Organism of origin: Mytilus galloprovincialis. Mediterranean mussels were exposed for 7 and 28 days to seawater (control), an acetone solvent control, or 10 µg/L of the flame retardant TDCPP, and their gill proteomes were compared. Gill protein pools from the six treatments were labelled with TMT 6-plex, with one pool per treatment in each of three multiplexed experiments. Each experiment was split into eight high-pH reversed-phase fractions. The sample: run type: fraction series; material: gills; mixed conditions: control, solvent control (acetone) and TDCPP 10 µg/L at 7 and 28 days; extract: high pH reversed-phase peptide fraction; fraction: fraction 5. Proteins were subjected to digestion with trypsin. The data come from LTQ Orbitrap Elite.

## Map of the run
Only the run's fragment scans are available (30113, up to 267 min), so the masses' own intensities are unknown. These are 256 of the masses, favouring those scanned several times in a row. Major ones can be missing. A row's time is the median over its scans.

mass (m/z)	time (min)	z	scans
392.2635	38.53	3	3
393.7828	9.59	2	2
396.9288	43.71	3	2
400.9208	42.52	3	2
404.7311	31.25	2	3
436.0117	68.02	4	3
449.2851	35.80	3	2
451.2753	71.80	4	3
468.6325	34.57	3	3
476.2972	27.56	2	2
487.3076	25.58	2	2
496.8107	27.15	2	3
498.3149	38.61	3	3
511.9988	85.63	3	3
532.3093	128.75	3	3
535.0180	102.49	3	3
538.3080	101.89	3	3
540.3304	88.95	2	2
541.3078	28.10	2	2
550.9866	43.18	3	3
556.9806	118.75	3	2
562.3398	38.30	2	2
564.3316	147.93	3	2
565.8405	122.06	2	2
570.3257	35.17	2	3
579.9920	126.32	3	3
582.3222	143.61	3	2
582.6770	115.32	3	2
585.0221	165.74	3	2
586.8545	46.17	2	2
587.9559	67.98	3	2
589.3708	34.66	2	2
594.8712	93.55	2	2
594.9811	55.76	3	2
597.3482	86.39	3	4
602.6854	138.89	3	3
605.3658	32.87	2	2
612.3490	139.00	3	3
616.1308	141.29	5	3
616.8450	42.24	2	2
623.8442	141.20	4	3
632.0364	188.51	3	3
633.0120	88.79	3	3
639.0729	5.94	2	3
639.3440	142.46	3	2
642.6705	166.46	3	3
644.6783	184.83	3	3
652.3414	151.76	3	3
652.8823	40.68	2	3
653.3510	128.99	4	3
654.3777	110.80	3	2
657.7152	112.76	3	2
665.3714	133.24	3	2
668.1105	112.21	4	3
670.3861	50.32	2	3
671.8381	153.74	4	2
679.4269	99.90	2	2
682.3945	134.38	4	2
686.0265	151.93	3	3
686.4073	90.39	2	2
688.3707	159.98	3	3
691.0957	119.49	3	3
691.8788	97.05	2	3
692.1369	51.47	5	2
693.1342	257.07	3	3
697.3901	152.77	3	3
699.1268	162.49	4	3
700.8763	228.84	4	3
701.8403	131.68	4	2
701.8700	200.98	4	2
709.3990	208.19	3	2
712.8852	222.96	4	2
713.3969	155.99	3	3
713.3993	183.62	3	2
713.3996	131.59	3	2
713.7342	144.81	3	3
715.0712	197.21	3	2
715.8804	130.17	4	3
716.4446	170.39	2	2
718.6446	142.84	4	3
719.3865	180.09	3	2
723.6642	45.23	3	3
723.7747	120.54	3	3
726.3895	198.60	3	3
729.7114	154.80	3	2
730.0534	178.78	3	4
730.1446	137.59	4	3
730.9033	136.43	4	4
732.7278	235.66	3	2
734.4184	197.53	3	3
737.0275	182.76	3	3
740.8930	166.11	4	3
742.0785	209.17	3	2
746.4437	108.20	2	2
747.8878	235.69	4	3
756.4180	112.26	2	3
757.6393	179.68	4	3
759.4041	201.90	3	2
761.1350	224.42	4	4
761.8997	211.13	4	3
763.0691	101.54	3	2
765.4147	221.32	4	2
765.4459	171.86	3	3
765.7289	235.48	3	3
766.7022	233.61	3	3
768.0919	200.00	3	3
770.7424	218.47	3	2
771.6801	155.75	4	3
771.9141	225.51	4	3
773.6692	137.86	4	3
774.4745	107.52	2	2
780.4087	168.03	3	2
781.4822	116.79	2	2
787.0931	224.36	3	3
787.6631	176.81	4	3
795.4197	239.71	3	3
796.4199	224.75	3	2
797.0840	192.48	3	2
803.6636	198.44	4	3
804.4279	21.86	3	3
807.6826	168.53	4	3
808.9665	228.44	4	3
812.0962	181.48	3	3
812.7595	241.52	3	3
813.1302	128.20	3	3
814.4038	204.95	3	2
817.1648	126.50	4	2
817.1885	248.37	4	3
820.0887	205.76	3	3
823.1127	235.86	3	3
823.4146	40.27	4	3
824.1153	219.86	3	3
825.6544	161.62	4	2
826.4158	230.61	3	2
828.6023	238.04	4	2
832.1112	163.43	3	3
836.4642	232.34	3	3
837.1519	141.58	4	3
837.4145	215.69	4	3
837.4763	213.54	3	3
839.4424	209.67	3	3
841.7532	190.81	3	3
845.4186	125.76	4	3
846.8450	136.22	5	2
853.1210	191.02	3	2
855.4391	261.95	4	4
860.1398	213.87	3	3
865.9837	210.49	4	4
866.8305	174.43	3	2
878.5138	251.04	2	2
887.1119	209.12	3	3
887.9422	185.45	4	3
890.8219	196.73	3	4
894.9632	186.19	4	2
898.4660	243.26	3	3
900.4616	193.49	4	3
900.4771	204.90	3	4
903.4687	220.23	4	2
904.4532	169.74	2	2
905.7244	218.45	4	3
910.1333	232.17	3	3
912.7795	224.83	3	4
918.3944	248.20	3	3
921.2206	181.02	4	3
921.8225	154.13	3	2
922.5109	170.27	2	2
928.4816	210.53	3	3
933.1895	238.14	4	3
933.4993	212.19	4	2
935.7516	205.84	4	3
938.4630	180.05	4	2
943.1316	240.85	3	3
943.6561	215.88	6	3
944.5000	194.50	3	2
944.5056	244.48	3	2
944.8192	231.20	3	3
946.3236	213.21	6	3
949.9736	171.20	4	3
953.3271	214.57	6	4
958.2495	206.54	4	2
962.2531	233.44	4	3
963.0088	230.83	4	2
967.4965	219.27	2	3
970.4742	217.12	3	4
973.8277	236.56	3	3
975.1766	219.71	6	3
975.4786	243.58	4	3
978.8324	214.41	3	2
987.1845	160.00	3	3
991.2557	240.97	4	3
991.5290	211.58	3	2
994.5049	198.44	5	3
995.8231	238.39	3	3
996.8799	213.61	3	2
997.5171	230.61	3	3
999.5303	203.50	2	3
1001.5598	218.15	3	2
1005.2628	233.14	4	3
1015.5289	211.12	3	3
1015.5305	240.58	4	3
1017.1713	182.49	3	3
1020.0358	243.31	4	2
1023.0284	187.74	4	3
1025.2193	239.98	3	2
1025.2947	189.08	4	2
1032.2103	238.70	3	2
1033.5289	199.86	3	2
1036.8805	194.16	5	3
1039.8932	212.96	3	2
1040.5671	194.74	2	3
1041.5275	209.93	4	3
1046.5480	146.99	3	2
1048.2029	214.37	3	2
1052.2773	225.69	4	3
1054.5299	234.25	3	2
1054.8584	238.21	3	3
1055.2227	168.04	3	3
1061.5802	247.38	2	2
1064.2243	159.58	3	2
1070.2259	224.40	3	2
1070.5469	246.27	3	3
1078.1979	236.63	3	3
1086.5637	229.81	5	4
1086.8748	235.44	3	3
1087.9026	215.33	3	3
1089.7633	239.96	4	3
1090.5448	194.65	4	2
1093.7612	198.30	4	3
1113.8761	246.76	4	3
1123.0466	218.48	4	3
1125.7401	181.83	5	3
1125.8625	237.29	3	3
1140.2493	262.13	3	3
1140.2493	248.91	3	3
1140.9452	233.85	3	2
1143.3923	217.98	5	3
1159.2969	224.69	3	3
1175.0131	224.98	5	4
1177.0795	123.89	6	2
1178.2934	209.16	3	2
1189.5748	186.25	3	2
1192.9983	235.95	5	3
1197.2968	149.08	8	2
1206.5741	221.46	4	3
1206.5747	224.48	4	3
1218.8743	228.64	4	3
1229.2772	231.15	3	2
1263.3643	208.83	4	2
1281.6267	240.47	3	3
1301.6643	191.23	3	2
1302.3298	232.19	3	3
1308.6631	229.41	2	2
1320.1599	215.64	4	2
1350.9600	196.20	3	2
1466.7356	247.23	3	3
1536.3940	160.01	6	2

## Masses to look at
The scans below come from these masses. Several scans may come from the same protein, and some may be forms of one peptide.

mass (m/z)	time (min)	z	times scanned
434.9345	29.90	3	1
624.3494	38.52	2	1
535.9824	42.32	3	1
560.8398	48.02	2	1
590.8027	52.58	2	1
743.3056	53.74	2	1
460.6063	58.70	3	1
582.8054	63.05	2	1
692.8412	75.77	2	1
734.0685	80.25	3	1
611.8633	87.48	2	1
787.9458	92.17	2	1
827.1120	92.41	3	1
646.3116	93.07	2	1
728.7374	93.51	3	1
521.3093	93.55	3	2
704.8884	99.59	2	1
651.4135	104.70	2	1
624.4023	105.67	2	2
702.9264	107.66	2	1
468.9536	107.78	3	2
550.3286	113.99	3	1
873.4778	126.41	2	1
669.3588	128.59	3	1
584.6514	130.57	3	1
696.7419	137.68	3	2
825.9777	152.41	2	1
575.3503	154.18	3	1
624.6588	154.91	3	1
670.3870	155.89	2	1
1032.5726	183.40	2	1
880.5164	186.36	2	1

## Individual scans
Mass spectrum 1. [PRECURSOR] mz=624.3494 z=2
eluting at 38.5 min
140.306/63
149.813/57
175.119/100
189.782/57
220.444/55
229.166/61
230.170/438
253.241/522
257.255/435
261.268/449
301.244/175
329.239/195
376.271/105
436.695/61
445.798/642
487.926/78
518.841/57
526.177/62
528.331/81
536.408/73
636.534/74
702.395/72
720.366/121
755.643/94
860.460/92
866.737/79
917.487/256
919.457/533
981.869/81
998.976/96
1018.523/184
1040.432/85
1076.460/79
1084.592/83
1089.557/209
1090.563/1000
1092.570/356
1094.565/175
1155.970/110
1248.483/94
Suggested sequence: (tmt)-VAQSSTGGVGR
Match confidence: high, 99%
Protein: Tubulin polymerization-promoting protein family member 3 (MGAL_10B070910, A0A8B6EIH5)
What each peak is: y1+ (175.119), y8+ (720.366), y10+ (919.457), b1+ (329.239), b3+ (528.331), b5+ (702.395), b7+ (860.460), b8+ (917.487), a1+ (301.244), whole tag (230.170)

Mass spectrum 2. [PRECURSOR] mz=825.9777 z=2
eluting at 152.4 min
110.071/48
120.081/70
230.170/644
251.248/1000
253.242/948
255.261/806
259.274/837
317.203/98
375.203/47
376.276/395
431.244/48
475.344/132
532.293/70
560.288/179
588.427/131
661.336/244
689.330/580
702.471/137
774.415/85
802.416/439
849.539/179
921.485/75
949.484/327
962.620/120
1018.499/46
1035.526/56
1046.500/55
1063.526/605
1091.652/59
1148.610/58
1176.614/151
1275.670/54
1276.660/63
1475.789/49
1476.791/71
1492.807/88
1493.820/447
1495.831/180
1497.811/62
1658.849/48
Suggested sequence: (tmt)-SNEELFNLVK(tmt)
Match confidence: high, 99%
Protein: EF-hand domain-containing protein (MGAL_10B044847, A0A8B6BEK1)
What each peak is: y1+ (376.276), y2+ (475.344), y3+ (588.427), y4+ (702.471), y5+ (849.539), y6+ (962.620), b1+ (317.203), b2+ (431.244), b3+ (560.288), b4+ (689.330), b5+ (802.416), b6+ (949.484), b7+ (1063.526), b8+ (1176.614), b9+ (1275.670), b7-NH3+ (1046.500), a3+ (532.293), a4+ (661.336), a5+ (774.415), a6+ (921.485), a7+ (1035.526), a8+ (1148.610), int(LFN) (375.203), imm. F (120.081), whole tag (230.170)

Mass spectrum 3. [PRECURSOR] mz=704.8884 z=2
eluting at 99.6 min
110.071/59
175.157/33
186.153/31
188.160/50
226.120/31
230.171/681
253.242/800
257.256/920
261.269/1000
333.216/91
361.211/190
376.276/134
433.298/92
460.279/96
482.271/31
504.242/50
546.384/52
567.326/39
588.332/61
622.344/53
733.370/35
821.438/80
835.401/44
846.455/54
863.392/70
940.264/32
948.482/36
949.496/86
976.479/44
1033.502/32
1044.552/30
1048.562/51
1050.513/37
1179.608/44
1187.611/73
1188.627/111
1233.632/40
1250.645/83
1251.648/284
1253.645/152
Suggested sequence: (tmt)-MVQDC(cam)IGK(tmt)
Match confidence: fairly high, 90%
Other contenders: (tmt)-MVQDC(cam)LGK(tmt) [very low, 5%]
These differ only by I and L, which have the same mass.
Protein: Tubulin polymerization-promoting protein family member 3 (MGAL_10B070910, A0A8B6EIH5)
What each peak is (best match): y1+ (376.276), y2+ (433.298), y3+ (546.384), y5+ (821.438), y6+ (949.496), y7+ (1048.562), b1+ (361.211), b2+ (460.279), b3+ (588.332), b5+ (863.392), b6+ (976.479), b7+ (1033.502), a1+ (333.216), a5+ (835.401), a6+ (948.482), whole tag (230.171)

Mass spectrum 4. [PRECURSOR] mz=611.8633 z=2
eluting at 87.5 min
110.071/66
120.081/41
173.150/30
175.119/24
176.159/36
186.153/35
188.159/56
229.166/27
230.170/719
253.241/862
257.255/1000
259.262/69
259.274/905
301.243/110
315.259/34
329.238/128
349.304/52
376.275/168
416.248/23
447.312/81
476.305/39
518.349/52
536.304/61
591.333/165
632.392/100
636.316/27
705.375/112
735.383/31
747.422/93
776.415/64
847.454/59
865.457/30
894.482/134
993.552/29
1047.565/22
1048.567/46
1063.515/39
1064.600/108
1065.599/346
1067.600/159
Suggested sequence: (tmt)-VFDNAAK(tmt)
Match confidence: high, 99%
Protein: GH18 domain-containing protein (MGAL_10B070135, A0A8B6HD15)
What each peak is: y1+ (376.275), y2+ (447.312), y3+ (518.349), y4+ (632.392), y5+ (747.422), y6+ (894.482), b1+ (329.238), b2+ (476.305), b3+ (591.333), b4+ (705.375), b5+ (776.415), b6+ (847.454), a1+ (301.243), imm. F (120.081), whole tag (230.170)

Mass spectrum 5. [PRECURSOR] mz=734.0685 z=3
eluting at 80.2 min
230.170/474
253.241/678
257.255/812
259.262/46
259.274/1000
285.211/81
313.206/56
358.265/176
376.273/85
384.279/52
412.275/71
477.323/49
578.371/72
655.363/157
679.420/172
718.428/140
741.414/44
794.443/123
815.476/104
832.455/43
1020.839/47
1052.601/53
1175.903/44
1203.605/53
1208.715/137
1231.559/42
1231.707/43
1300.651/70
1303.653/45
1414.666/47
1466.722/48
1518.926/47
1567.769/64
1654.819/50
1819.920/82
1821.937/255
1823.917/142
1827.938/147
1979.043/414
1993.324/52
Suggested sequence: (tmt)-M(ox)VQDC(cam)IGK(tmt)DTTTK(tmt)
Match confidence: fairly high, 90%
Protein: Tubulin polymerization-promoting protein family member 3 (MGAL_10B070910, A0A8B6EIH5)
What each peak is: y1+ (376.273), y2+ (477.323), y3+ (578.371), y4+ (679.420), y5+ (794.443), y7+ (1208.715), y9++ (741.414), y1-H2O+ (358.265), b2-CH4SO+ (412.275), b4-CH4SO+ (655.363), whole tag (230.170)

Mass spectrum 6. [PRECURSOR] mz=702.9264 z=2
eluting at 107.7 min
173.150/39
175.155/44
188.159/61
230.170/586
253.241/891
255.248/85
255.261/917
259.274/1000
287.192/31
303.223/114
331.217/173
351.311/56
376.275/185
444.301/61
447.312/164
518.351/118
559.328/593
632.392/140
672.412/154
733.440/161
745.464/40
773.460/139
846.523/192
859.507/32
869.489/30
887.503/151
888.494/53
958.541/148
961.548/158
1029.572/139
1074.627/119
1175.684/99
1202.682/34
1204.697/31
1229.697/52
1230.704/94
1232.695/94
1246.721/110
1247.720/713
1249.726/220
Suggested sequence: (tmt)-TLDLTNAAK(tmt)
Match confidence: high, 99%
Protein: Tubulin polymerization-promoting protein family member 3 (MGAL_10B070910, A0A8B6EIH5)
What each peak is: y1+ (376.275), y2+ (447.312), y3+ (518.351), y4+ (632.392), y5+ (733.440), y6+ (846.523), y7+ (961.548), y8+ (1074.627), b1+ (331.217), b2+ (444.301), b3+ (559.328), b4+ (672.412), b5+ (773.460), b6+ (887.503), b7+ (958.541), b8+ (1029.572), b6-H2O+ (869.489), a1+ (303.223), a5+ (745.464), a6+ (859.507), whole tag (230.170)

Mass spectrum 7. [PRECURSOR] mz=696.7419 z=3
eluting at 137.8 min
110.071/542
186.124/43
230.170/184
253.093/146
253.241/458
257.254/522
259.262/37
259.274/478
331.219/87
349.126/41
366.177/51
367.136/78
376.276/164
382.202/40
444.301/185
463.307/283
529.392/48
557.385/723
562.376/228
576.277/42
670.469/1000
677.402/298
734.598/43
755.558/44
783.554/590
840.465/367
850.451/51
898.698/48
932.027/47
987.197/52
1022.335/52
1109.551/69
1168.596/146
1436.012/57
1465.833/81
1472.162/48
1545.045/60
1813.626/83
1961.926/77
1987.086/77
Suggested sequence: (tmt)-TLIIIHDNVYDVSK(tmt)
Match confidence: high, 99%
Protein: Cytochrome b5 (MGAL_10B048882, A0A8B6BJ68)
What each peak is: y1+ (376.276), y2+ (463.307), y3+ (562.376), y4+ (677.402), y5+ (840.465), y8+ (1168.596), b1+ (331.219), b2+ (444.301), b3+ (557.385), b4+ (670.469), b5+ (783.554), a3+ (529.392), a5+ (755.558), int(HD) (253.093), int(IHD) (366.177), int(HDN) (367.136), imm. H (110.071), whole tag (230.170)

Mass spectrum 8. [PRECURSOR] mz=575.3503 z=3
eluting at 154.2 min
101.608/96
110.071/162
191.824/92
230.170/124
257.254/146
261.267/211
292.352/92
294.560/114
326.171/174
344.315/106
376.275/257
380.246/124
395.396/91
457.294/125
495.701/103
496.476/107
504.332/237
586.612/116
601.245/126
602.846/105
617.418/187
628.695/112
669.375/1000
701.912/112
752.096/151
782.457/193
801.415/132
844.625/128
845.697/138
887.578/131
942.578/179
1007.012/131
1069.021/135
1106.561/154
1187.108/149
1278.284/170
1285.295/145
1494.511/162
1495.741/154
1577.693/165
Suggested sequence: (tmt)-INPDIPLDIQK(tmt)
Match confidence: high, 99%
Protein: SH2 domain-containing protein (MGAL_10B028319, A0A8B6ETC0)
What each peak is: y1+ (376.275), y2+ (504.332), y3+ (617.418), y6+ (942.578), b2+ (457.294), b4+ (669.375), b5+ (782.457), int(PDI) (326.171), whole tag (230.170)

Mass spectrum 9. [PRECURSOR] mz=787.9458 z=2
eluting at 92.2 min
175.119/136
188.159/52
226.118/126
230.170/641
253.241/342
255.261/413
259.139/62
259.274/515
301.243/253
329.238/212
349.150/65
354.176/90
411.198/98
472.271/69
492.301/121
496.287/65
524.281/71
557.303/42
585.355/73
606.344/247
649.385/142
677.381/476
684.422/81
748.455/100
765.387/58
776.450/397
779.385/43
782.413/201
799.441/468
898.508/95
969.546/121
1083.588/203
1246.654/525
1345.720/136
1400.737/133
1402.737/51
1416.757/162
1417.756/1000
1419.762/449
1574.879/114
Suggested sequence: (tmt)-VYNAVPQQGITR
Match confidence: high, 99%
Protein: phenylalanine--tRNA ligase (MGAL_10B027960, A0A8B6EBF2)
What each peak is: y1+ (175.119), y7+ (799.441), y8+ (898.508), y9+ (969.546), y10+ (1083.588), y11+ (1246.654), b1+ (329.238), b2+ (492.301), b3+ (606.344), b4+ (677.381), b5+ (776.450), y2-NH3+ (259.139), y5-NH3+ (557.303), y7-NH3+ (782.413), a1+ (301.243), a4+ (649.385), a5+ (748.455), prec+ (1574.879), int(PQ) (226.118), int(YNA) (349.150), int(PQQ) (354.176), int(PQQG) (411.198), int(PQQGI) (524.281), whole tag (230.170)

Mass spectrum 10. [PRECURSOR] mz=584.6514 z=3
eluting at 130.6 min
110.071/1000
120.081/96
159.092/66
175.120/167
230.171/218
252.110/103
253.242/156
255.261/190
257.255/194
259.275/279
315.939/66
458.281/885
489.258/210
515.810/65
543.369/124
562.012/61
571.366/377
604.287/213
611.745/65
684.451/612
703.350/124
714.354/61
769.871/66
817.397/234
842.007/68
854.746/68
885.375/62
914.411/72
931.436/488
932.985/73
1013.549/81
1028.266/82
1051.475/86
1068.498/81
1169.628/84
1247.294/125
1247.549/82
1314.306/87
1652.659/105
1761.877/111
Suggested sequence: (tmt)-IDILHNNVDWQR
Match confidence: high, 99%
Protein: Large ribosomal subunit protein uL4m (MGAL_10B058486, A0A8B6FPT9)
What each peak is: y1+ (175.120), y3+ (489.258), y4+ (604.287), y5+ (703.350), y6+ (817.397), y7+ (931.436), y8+ (1068.498), b2+ (458.281), b3+ (571.366), b4+ (684.451), y7-NH3+ (914.411), y8-NH3+ (1051.475), a3+ (543.369), int(HN) (252.110), imm. H (110.071), imm. W (159.092), whole tag (230.171)

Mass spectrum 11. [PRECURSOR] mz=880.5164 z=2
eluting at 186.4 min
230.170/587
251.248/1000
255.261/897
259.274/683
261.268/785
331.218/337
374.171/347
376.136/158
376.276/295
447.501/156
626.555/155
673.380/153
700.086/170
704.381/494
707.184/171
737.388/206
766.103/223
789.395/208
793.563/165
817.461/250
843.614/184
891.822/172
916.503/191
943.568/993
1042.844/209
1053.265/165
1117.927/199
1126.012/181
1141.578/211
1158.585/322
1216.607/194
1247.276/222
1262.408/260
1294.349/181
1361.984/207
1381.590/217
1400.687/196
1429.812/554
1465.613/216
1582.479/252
Suggested sequence: (tmt)-TPFELPEDLIK(tmt)
Match confidence: high, 98%
Protein: Uncharacterized protein (MGAL_10B002526, A0A8B6EYP9)
What each peak is: y1+ (376.276), y6+ (943.568), y10+ (1429.812), b1+ (331.218), b4+ (704.381), b5+ (817.461), b8+ (1158.585), int(PFE) (374.171), whole tag (230.170)

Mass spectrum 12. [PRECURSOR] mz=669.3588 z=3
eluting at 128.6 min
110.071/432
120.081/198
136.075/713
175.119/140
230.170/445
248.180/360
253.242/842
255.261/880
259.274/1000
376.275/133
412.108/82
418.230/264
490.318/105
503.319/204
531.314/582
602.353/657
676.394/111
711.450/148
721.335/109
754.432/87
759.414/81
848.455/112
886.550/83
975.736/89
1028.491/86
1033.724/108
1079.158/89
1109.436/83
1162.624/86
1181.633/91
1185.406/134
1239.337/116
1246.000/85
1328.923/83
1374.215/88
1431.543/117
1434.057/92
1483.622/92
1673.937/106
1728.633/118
Suggested sequence: unknown

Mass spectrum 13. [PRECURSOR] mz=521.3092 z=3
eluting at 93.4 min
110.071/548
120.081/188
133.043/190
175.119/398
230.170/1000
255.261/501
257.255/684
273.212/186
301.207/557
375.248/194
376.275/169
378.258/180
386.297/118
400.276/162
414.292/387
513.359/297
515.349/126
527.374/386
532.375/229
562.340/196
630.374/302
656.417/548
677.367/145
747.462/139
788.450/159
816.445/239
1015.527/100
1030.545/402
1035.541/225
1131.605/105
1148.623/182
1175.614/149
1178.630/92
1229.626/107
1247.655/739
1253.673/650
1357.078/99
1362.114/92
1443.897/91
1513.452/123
Suggested sequence: (tmt)-ALIDC(cam)EVRK(tmt)
Match confidence: medium, 70%
Protein: Uncharacterized protein (MGAL_10B002036, A0A8B6GAI9), if the peptide is right
What each peak is: y1+ (376.275), y2+ (532.375), y6+ (1035.541), y7+ (1148.623), b1+ (301.207), b2+ (414.292), b3+ (527.374), b7+ (1030.545), y2-NH3+ (515.349), y7-NH3+ (1131.605), a1+ (273.212), a2+ (386.297), imm. C(cam) (133.043), whole tag (230.170)

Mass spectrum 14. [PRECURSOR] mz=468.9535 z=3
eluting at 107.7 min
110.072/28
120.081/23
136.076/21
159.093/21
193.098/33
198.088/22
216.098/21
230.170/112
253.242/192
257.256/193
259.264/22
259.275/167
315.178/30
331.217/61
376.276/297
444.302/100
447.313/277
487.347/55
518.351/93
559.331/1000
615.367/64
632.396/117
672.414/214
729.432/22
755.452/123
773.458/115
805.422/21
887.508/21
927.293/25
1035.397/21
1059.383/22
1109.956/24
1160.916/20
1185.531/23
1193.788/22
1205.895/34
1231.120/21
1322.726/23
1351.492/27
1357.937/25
The same neutral mass as scan 6, in a different charge state and at about the same time. Shared peaks include that scan's b3+, b4+, b5+, b6+, y1+, y2+, y3+ and y4+.
Suggested sequence: (tmt)-TLDLTNAAK(tmt)
Match confidence: high, 99%
Protein: Tubulin polymerization-promoting protein family member 3 (MGAL_10B070910, A0A8B6EIH5)
What each peak is: y1+ (376.276), y2+ (447.313), y3+ (518.351), y4+ (632.396), b1+ (331.217), b2+ (444.302), b3+ (559.331), b4+ (672.414), b5+ (773.458), b6+ (887.508), y4-NH3+ (615.367), b5-H2O+ (755.452), int(TN-H2O) (198.088), int(TN) (216.098), whole tag (230.170)

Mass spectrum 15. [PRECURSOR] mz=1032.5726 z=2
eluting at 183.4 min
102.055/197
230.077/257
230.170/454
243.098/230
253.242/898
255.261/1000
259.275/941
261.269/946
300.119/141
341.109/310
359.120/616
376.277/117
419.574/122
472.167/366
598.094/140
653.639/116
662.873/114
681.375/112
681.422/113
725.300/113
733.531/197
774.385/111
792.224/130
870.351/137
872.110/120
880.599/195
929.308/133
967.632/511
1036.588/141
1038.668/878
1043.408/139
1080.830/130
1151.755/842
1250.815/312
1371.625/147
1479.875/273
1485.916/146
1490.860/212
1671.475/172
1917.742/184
Suggested sequence: (ac)-AEGGDINDVIASFK(tmt)K(tmt)
Match confidence: high, 99%
Protein: Tubulin polymerization-promoting protein family member 3 (MGAL_10B070910, A0A8B6EIH5)
What each peak is: y1+ (376.277), y2+ (733.531), y3+ (880.599), y4+ (967.632), y5+ (1038.668), y6+ (1151.755), y7+ (1250.815), y9+ (1479.875), b2+ (243.098), b3+ (300.119), b5+ (472.167), int(GGD) (230.077), int(EGGD) (359.120), imm. E (102.055), whole tag (230.170)

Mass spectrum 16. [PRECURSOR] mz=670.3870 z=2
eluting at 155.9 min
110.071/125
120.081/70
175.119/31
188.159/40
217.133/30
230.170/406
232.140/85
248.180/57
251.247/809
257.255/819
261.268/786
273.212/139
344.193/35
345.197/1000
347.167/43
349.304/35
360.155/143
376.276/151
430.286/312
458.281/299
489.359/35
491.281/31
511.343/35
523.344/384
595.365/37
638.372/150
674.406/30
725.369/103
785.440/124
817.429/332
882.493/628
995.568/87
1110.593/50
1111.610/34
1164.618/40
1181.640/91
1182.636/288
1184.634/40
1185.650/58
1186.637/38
Suggested sequence: (tmt)-DIPFDFK(tmt)
Match confidence: high, 99%
Protein: Anaphase-promoting complex subunit 4-like WD40 domain-containing protein (MGAL_10B028271, A0A8B6BXY5)
What each peak is: y1+ (376.276), y2+ (523.344), y3+ (638.372), y4+ (785.440), y5+ (882.493), y6+ (995.568), b1+ (345.197), b2+ (458.281), b5+ (817.429), a2+ (430.286), int(PFD) (360.155), imm. F (120.081), whole tag (230.170)

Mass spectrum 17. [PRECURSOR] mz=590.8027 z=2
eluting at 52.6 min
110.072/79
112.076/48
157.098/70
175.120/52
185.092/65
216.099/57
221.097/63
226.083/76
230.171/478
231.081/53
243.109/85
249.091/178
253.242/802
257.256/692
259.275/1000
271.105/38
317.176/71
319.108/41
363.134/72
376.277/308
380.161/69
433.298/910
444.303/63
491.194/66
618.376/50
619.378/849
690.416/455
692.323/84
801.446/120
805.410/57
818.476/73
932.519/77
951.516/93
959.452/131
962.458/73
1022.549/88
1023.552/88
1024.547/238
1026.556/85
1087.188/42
Suggested sequence: M(ox)TNQAWGK(tmt)
Match confidence: high, 99%
Protein: Tubulin polymerization-promoting protein family member 3 (MGAL_10B070910, A0A8B6EIH5)
What each peak is: y1+ (376.277), y2+ (433.298), y3+ (619.378), y4+ (690.416), y5+ (818.476), y6+ (932.519), b2+ (249.091), b3+ (363.134), b4+ (491.194), y5-NH3+ (801.446), b2-CH4SO+ (185.092), b2-H2O+ (231.081), a2+ (221.097), int(TN) (216.099), int(NQ) (243.109), whole tag (230.171)

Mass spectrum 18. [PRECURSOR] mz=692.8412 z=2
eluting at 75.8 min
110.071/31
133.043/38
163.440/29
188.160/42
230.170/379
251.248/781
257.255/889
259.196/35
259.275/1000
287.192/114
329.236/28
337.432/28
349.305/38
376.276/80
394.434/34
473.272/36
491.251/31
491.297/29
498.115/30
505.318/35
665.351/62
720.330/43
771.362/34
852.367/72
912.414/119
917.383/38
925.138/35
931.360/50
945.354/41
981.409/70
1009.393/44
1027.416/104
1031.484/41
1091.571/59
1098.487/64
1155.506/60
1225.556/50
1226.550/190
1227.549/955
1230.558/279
Suggested sequence: (tmt)-GWSC(cam)C(cam)EK(tmt)
Match confidence: fairly high, 90%
Protein: Cysteine and histidine-rich domain-containing protein 1 (MGAL_10B072753, A0A8B6GKG6)
What each peak is: y1+ (376.276), y2+ (505.318), y3+ (665.351), y5+ (912.414), y6+ (1098.487), b1+ (287.192), b2+ (473.272), b4+ (720.330), b6+ (1009.393), a1+ (259.196), a6+ (981.409), imm. C(cam) (133.043), whole tag (230.170)

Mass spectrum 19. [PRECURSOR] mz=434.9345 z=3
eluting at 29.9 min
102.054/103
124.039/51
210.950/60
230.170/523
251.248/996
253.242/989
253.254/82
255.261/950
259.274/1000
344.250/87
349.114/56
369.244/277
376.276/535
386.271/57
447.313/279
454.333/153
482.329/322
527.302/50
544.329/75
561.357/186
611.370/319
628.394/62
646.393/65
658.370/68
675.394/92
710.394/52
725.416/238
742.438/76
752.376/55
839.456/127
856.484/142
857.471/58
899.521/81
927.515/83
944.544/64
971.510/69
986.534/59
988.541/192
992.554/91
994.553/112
Suggested sequence: (tmt)-RIENNAK(tmt)
Match confidence: high, 99%
Protein: Malate dehydrogenase, cytoplasmic (MGAL_10B021662, A0A8B6C578)
What each peak is: y1+ (376.276), y2+ (447.313), y3+ (561.357), y4+ (675.394), b1+ (386.271), b3+ (628.394), b4+ (742.438), b5+ (856.484), b6+ (927.515), y3-NH3+ (544.329), y4-NH3+ (658.370), y6-H2O+ (899.521), b2-NH3+ (482.329), b3-NH3+ (611.370), b4-NH3+ (725.416), b5-NH3+ (839.456), imm. E (102.054), whole tag (230.170)

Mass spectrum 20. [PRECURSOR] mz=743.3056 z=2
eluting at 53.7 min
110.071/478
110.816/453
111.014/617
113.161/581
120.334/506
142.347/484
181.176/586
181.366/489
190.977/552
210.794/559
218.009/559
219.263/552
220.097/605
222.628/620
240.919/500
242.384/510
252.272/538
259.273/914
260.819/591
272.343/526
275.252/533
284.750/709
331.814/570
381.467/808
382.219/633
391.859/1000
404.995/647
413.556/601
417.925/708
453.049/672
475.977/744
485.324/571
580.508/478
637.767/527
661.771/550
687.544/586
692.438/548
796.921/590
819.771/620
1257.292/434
Suggested sequence: unknown

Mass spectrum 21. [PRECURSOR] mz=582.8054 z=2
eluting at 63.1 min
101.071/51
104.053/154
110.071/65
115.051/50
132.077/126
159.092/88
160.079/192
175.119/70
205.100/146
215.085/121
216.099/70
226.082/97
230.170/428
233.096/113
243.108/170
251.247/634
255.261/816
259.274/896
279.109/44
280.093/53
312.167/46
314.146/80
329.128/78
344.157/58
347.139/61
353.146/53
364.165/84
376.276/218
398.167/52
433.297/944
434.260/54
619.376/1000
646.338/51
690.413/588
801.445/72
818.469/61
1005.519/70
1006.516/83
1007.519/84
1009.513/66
Compared with scan 17, the neutral mass is about 15.99 Da lighter. Shared peaks include that scan's y1+, y2+, y3+, y4+ and y5+. Shifted by that mass: scan 17's b2+ to 233.096, b3+ to 347.139.
Suggested sequence: MTNQAWGK(tmt)
Match confidence: high, 99%
Protein: Tubulin polymerization-promoting protein family member 3 (MGAL_10B070910, A0A8B6EIH5)
What each peak is: y1+ (376.276), y2+ (433.297), y3+ (619.376), y4+ (690.413), y5+ (818.469), b2+ (233.096), b3+ (347.139), y5-NH3+ (801.445), b2-H2O+ (215.085), b3-H2O+ (329.128), a2+ (205.100), int(TN) (216.099), int(NQ) (243.108), int(NQA) (314.146), int(TNQ) (344.157), imm. Q (101.071), imm. M (104.053), imm. W (159.092), whole tag (230.170)

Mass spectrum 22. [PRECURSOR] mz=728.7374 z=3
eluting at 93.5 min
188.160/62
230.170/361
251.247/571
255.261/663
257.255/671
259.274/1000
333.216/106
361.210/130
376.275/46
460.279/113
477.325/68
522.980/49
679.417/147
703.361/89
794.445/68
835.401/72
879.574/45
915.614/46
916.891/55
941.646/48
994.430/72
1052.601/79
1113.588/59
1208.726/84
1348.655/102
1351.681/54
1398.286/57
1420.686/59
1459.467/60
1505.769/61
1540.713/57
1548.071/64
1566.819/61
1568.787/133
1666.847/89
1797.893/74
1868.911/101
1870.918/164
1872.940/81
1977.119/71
Against scan 5, the neutral mass is about 15.99 Da lighter. The peaks in common include scan 5's y1+, y2+, y4+, y5+ and y7+.
Suggested sequence: (tmt)-MVQDC(cam)IGK(tmt)DTTTK(tmt)
Match confidence: high, 99%
Protein: Tubulin polymerization-promoting protein family member 3 (MGAL_10B070910, A0A8B6EIH5)
What each peak is: y1+ (376.275), y2+ (477.325), y4+ (679.417), y5+ (794.445), y7+ (1208.726), b1+ (361.210), b2+ (460.279), b4+ (703.361), b9+ (1505.769), a1+ (333.216), whole tag (230.170)

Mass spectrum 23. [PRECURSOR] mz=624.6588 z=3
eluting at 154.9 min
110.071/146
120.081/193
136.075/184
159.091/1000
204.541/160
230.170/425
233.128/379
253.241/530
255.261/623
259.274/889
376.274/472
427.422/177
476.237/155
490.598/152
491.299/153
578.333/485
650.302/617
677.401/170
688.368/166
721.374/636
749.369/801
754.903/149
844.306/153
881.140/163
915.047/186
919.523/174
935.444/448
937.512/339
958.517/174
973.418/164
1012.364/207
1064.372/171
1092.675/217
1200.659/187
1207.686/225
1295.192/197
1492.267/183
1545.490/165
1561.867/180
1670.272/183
Suggested sequence: (tmt)-MDSSVWPYVSDK(tmt)
Match confidence: high, 99%
Protein: Tubulin polymerization-promoting protein family member 3 (MGAL_10B070910, A0A8B6EIH5)
What each peak is: y1+ (376.274), y2+ (491.299), y3+ (578.333), y4+ (677.401), y6+ (937.512), b2+ (476.237), b4+ (650.302), b5+ (749.369), b6+ (935.444), a5+ (721.374), imm. Y (136.075), imm. W (159.091), whole tag (230.170)

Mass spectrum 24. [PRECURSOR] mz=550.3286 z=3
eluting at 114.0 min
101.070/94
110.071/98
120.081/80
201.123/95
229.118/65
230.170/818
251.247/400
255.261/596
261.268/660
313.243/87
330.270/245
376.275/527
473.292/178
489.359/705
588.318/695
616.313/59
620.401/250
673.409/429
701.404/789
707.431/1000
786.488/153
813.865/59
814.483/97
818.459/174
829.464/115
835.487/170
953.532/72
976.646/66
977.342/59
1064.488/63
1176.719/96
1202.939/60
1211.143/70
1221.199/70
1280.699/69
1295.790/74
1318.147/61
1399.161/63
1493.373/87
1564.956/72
Suggested sequence: IDDK(tmt)IQSMLK(tmt)
Match confidence: high, 99%
Protein: phenylalanine--tRNA ligase (MGAL_10B027960, A0A8B6EBF2)
What each peak is: y1+ (376.275), y2+ (489.359), y3+ (620.401), y4+ (707.431), y5+ (835.487), b2+ (229.118), b4+ (701.404), b5+ (814.483), y5-NH3+ (818.459), a2+ (201.123), a4+ (673.409), a5+ (786.488), int(DK(tmt)) (473.292), int(DDK(tmt)) (588.318), imm. Q (101.070), whole tag (230.170)

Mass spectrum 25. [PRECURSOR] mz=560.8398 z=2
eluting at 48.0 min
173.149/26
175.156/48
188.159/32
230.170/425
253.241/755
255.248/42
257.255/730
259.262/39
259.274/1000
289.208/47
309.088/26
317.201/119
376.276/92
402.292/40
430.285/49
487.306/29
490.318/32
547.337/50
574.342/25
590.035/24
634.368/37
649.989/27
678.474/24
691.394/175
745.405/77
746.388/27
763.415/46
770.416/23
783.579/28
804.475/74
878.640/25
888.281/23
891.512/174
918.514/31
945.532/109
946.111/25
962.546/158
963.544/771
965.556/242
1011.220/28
Suggested sequence: (tmt)-SGLSGNK(tmt)
Match confidence: low, 40%
Other contenders: (tmt)-SLGSGNK(tmt) [very low, 30%]
The order of two neighbouring residues is in doubt.
Protein: VWFA domain-containing protein (MGAL_10B039549, A0A8B6HFE3), if the peptide is right
What each peak is (best match): y1+ (376.276), y2+ (490.318), y3+ (547.337), y4+ (634.368), y6+ (804.475), b1+ (317.201), b3+ (487.306), b4+ (574.342), b6+ (745.405), a1+ (289.208), whole tag (230.170)

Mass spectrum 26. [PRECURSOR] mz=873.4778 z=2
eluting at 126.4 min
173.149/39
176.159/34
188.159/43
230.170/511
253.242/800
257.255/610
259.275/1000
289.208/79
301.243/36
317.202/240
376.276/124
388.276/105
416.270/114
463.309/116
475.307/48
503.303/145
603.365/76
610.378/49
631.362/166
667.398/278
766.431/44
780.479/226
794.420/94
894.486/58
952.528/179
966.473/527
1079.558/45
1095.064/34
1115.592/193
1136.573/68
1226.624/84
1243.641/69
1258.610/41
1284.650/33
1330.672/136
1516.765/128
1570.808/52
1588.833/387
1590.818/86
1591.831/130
Suggested sequence: (tmt)-SVSQYGDIGFSK(tmt)
Match confidence: high, 99%
Protein: phenylalanine--tRNA ligase (MGAL_10B027960, A0A8B6EBF2)
What each peak is: y1+ (376.276), y2+ (463.309), y3+ (610.378), y4+ (667.398), y5+ (780.479), y7+ (952.528), y8+ (1115.592), y9+ (1243.641), y10+ (1330.672), b1+ (317.202), b2+ (416.270), b3+ (503.303), b4+ (631.362), b5+ (794.420), b7+ (966.473), b8+ (1079.558), b9+ (1136.573), y9-NH3+ (1226.624), a1+ (289.208), a2+ (388.276), a3+ (475.307), a4+ (603.365), a5+ (766.431), whole tag (230.170)

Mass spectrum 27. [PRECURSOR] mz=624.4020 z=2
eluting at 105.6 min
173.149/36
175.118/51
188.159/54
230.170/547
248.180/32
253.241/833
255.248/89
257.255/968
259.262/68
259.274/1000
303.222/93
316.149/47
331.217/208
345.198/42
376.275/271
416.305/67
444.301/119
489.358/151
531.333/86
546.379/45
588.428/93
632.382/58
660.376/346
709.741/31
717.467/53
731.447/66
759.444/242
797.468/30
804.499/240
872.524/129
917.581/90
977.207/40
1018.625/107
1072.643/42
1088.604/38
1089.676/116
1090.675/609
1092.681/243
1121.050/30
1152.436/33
Suggested sequence: (tmt)-TISEVIK(tmt)
Match confidence: fairly high, 90%
Protein: Uncharacterized protein (MGAL_10B025331, A0A8B6BJ63)
What each peak is: y1+ (376.275), y2+ (489.358), y3+ (588.428), y4+ (717.467), y5+ (804.499), y6+ (917.581), b1+ (331.217), b2+ (444.301), b3+ (531.333), b4+ (660.376), b5+ (759.444), b6+ (872.524), a1+ (303.222), a2+ (416.305), a4+ (632.382), a5+ (731.447), int(SEV) (316.149), whole tag (230.170)

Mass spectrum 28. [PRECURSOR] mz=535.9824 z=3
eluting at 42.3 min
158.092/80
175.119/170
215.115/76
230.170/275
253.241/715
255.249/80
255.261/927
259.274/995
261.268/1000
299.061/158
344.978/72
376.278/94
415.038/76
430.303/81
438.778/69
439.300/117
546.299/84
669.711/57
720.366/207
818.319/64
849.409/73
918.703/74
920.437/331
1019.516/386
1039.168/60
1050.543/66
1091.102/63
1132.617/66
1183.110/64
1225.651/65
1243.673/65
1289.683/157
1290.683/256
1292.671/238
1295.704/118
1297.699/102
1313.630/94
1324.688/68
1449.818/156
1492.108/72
Suggested sequence: (tmt)-K(tmt)VAQ(deam)SSTGGVGR
Match confidence: high, 99%
Protein: Tubulin polymerization-promoting protein family member 3 (MGAL_10B070910, A0A8B6EIH5)
What each peak is: y1+ (175.119), y6+ (546.299), y8+ (720.366), y9+ (849.409), y10+ (920.437), y11+ (1019.516), y1-NH3+ (158.092), y2-NH3+ (215.115), whole tag (230.170)

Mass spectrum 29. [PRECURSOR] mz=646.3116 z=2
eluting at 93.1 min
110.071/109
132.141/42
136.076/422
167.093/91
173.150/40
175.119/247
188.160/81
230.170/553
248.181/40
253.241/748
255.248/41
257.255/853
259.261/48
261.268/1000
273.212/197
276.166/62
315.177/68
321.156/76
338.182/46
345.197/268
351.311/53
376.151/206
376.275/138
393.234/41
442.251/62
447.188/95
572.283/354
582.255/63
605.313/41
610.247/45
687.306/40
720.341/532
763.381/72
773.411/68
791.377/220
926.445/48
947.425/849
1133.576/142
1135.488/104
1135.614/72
Suggested sequence: (tmt)-DPYDAYYR
Match confidence: high, 99%
Protein: RNA-binding protein 4 (MGAL_10B054948, A0A8B6F942)
What each peak is: y1+ (175.119), y2+ (338.182), y4+ (572.283), y5+ (687.306), y7+ (947.425), b1+ (345.197), b2+ (442.251), b3+ (605.313), b4+ (720.341), b5+ (791.377), y2-NH3+ (321.156), a5+ (763.381), int(PYD) (376.151), int(PYDA) (447.188), int(PYDAY) (610.247), imm. Y (136.076), whole tag (230.170)

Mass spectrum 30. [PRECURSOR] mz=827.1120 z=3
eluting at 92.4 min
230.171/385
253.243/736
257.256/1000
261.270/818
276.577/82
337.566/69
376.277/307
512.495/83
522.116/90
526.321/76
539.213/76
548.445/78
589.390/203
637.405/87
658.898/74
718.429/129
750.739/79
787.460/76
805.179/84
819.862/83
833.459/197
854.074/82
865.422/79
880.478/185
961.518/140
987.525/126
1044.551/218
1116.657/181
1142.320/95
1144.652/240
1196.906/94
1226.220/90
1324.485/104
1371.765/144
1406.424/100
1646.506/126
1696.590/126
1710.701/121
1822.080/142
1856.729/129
Suggested sequence: (tmt)-GK(tmt)WGQEVQM(ox)QDENVK(tmt)
Match confidence: high, 99%
Protein: Galectin (MGAL_10B009328, A0A8B6G7F6)
What each peak is: y1+ (376.277), y3+ (589.390), y4+ (718.429), y5+ (833.459), y6+ (961.518), b6+ (1144.652), y7-CH4SO+ (1044.551), a6+ (1116.657), whole tag (230.171)

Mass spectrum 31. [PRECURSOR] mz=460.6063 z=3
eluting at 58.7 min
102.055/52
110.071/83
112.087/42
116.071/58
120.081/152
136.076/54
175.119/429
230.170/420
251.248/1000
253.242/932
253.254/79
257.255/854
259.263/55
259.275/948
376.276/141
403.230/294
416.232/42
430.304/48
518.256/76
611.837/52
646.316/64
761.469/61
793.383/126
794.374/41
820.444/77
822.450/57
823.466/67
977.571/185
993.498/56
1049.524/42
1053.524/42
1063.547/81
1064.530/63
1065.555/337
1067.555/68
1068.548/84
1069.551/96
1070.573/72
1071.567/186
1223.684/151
Suggested sequence: (tmt)-K(tmt)FQDVER
Match confidence: high, 99%
Protein: EF-hand domain-containing protein (MGAL_10B044847, A0A8B6BEK1)
What each peak is: y1+ (175.119), y3+ (403.230), y4+ (518.256), y5+ (646.316), y6+ (793.383), imm. E (102.055), imm. R-NH3 (112.087), imm. F (120.081), whole tag (230.170)

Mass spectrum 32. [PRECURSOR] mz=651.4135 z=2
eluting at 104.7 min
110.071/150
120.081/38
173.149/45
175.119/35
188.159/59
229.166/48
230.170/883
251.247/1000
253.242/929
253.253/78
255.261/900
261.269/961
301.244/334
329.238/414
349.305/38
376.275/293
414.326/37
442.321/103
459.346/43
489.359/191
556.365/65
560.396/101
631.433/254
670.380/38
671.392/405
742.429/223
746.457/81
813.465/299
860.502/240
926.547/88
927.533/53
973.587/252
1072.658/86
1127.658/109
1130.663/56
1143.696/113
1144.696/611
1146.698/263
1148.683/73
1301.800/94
Suggested sequence: (tmt)-VINDAALK(tmt)
Match confidence: high, 99%
Protein: Malate dehydrogenase, cytoplasmic (MGAL_10B021662, A0A8B6C578)
What each peak is: y1+ (376.275), y2+ (489.359), y3+ (560.396), y4+ (631.433), y5+ (746.457), y6+ (860.502), y7+ (973.587), b1+ (329.238), b2+ (442.321), b3+ (556.365), b4+ (671.392), b5+ (742.429), b6+ (813.465), b7+ (926.547), a1+ (301.244), a2+ (414.326), whole tag (230.170)

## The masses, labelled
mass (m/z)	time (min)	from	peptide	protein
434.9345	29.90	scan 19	(tmt)-RIENNAK(tmt)	Malate dehydrogenase, cytoplasmic (A0A8B6C578)
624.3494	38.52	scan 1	(tmt)-VAQSSTGGVGR	Tubulin polymerization-promoting protein family member 3 (A0A8B6EIH5)
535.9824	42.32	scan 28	(tmt)-K(tmt)VAQ(deam)SSTGGVGR	Tubulin polymerization-promoting protein family member 3 (A0A8B6EIH5)
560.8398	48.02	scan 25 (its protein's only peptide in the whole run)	(tmt)-SGLSGNK(tmt) (only a guess)	VWFA domain-containing protein (A0A8B6HFE3), if the peptide is right (rests on one peptide)
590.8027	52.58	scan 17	M(ox)TNQAWGK(tmt)	Tubulin polymerization-promoting protein family member 3 (A0A8B6EIH5)
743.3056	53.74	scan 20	unassigned	-
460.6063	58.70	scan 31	(tmt)-K(tmt)FQDVER	EF-hand domain-containing protein (A0A8B6BEK1)
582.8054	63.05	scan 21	MTNQAWGK(tmt)	Tubulin polymerization-promoting protein family member 3 (A0A8B6EIH5)
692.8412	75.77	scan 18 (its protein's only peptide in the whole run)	(tmt)-GWSC(cam)C(cam)EK(tmt)	Cysteine and histidine-rich domain-containing protein 1 (A0A8B6GKG6) (rests on one peptide)
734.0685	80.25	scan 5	(tmt)-M(ox)VQDC(cam)IGK(tmt)DTTTK(tmt)	Tubulin polymerization-promoting protein family member 3 (A0A8B6EIH5)
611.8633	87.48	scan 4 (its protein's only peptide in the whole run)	(tmt)-VFDNAAK(tmt)	GH18 domain-containing protein (A0A8B6HD15) (rests on one peptide)
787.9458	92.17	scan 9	(tmt)-VYNAVPQQGITR	phenylalanine--tRNA ligase (A0A8B6EBF2)
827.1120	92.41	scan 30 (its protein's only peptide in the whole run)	(tmt)-GK(tmt)WGQEVQM(ox)QDENVK(tmt)	Galectin (A0A8B6G7F6) (rests on one peptide)
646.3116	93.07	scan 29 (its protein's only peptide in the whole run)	(tmt)-DPYDAYYR	RNA-binding protein 4 (A0A8B6F942) (rests on one peptide)
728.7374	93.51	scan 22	(tmt)-MVQDC(cam)IGK(tmt)DTTTK(tmt)	Tubulin polymerization-promoting protein family member 3 (A0A8B6EIH5)
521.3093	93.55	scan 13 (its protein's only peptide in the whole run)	(tmt)-ALIDC(cam)EVRK(tmt) (uncertain)	Uncharacterized protein (A0A8B6GAI9), if the peptide is right (rests on one peptide)
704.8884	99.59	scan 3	(tmt)-MVQDC(cam)IGK(tmt)	Tubulin polymerization-promoting protein family member 3 (A0A8B6EIH5)
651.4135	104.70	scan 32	(tmt)-VINDAALK(tmt)	Malate dehydrogenase, cytoplasmic (A0A8B6C578)
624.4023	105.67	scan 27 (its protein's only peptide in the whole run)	(tmt)-TISEVIK(tmt)	Uncharacterized protein (A0A8B6BJ63) (rests on one peptide)
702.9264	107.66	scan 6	(tmt)-TLDLTNAAK(tmt)	Tubulin polymerization-promoting protein family member 3 (A0A8B6EIH5)
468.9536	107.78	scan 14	(tmt)-TLDLTNAAK(tmt)	Tubulin polymerization-promoting protein family member 3 (A0A8B6EIH5)
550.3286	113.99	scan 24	IDDK(tmt)IQSMLK(tmt)	phenylalanine--tRNA ligase (A0A8B6EBF2)
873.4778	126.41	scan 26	(tmt)-SVSQYGDIGFSK(tmt)	phenylalanine--tRNA ligase (A0A8B6EBF2)
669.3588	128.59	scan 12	unassigned	-
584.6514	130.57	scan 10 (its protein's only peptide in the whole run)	(tmt)-IDILHNNVDWQR	Large ribosomal subunit protein uL4m (A0A8B6FPT9) (rests on one peptide)
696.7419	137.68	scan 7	(tmt)-TLIIIHDNVYDVSK(tmt)	Cytochrome b5 (A0A8B6BJ68)
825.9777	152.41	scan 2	(tmt)-SNEELFNLVK(tmt)	EF-hand domain-containing protein (A0A8B6BEK1)
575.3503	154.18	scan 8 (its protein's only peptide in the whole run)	(tmt)-INPDIPLDIQK(tmt)	SH2 domain-containing protein (A0A8B6ETC0) (rests on one peptide)
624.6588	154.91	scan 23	(tmt)-MDSSVWPYVSDK(tmt)	Tubulin polymerization-promoting protein family member 3 (A0A8B6EIH5)
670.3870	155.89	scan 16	(tmt)-DIPFDFK(tmt)	Anaphase-promoting complex subunit 4-like WD40 domain-containing protein (A0A8B6BXY5)
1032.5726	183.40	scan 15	(ac)-AEGGDINDVIASFK(tmt)K(tmt)	Tubulin polymerization-promoting protein family member 3 (A0A8B6EIH5)
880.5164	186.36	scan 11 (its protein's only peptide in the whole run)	(tmt)-TPFELPEDLIK(tmt)	Uncharacterized protein (A0A8B6EYP9) (rests on one peptide)

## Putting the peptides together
- Scans 1, 3, 5, 6, 14, 15, 17, 21, 22, 23 and 28: 8 peptides of Tubulin polymerization-promoting protein family member 3 (MGAL_10B070910, A0A8B6EIH5). These scans cover residues 2-16, 31-51, 54-65, 69-77 and 119-130 of its 179 residues.
- Scans 2 and 31: 2 peptides of EF-hand domain-containing protein (MGAL_10B044847, A0A8B6BEK1). These scans cover residues 627-636 and 642-648 of its 948 residues.
- Scans 9, 24 and 26: 3 peptides of phenylalanine--tRNA ligase (MGAL_10B027960, A0A8B6EBF2). These scans cover residues 77-88, 94-105 and 126-135 of its 496 residues.
- Scans 19 and 32: 2 peptides of Malate dehydrogenase, cytoplasmic (MGAL_10B021662, A0A8B6C578). These scans cover residues 242-249 and 286-292 of its 529 residues.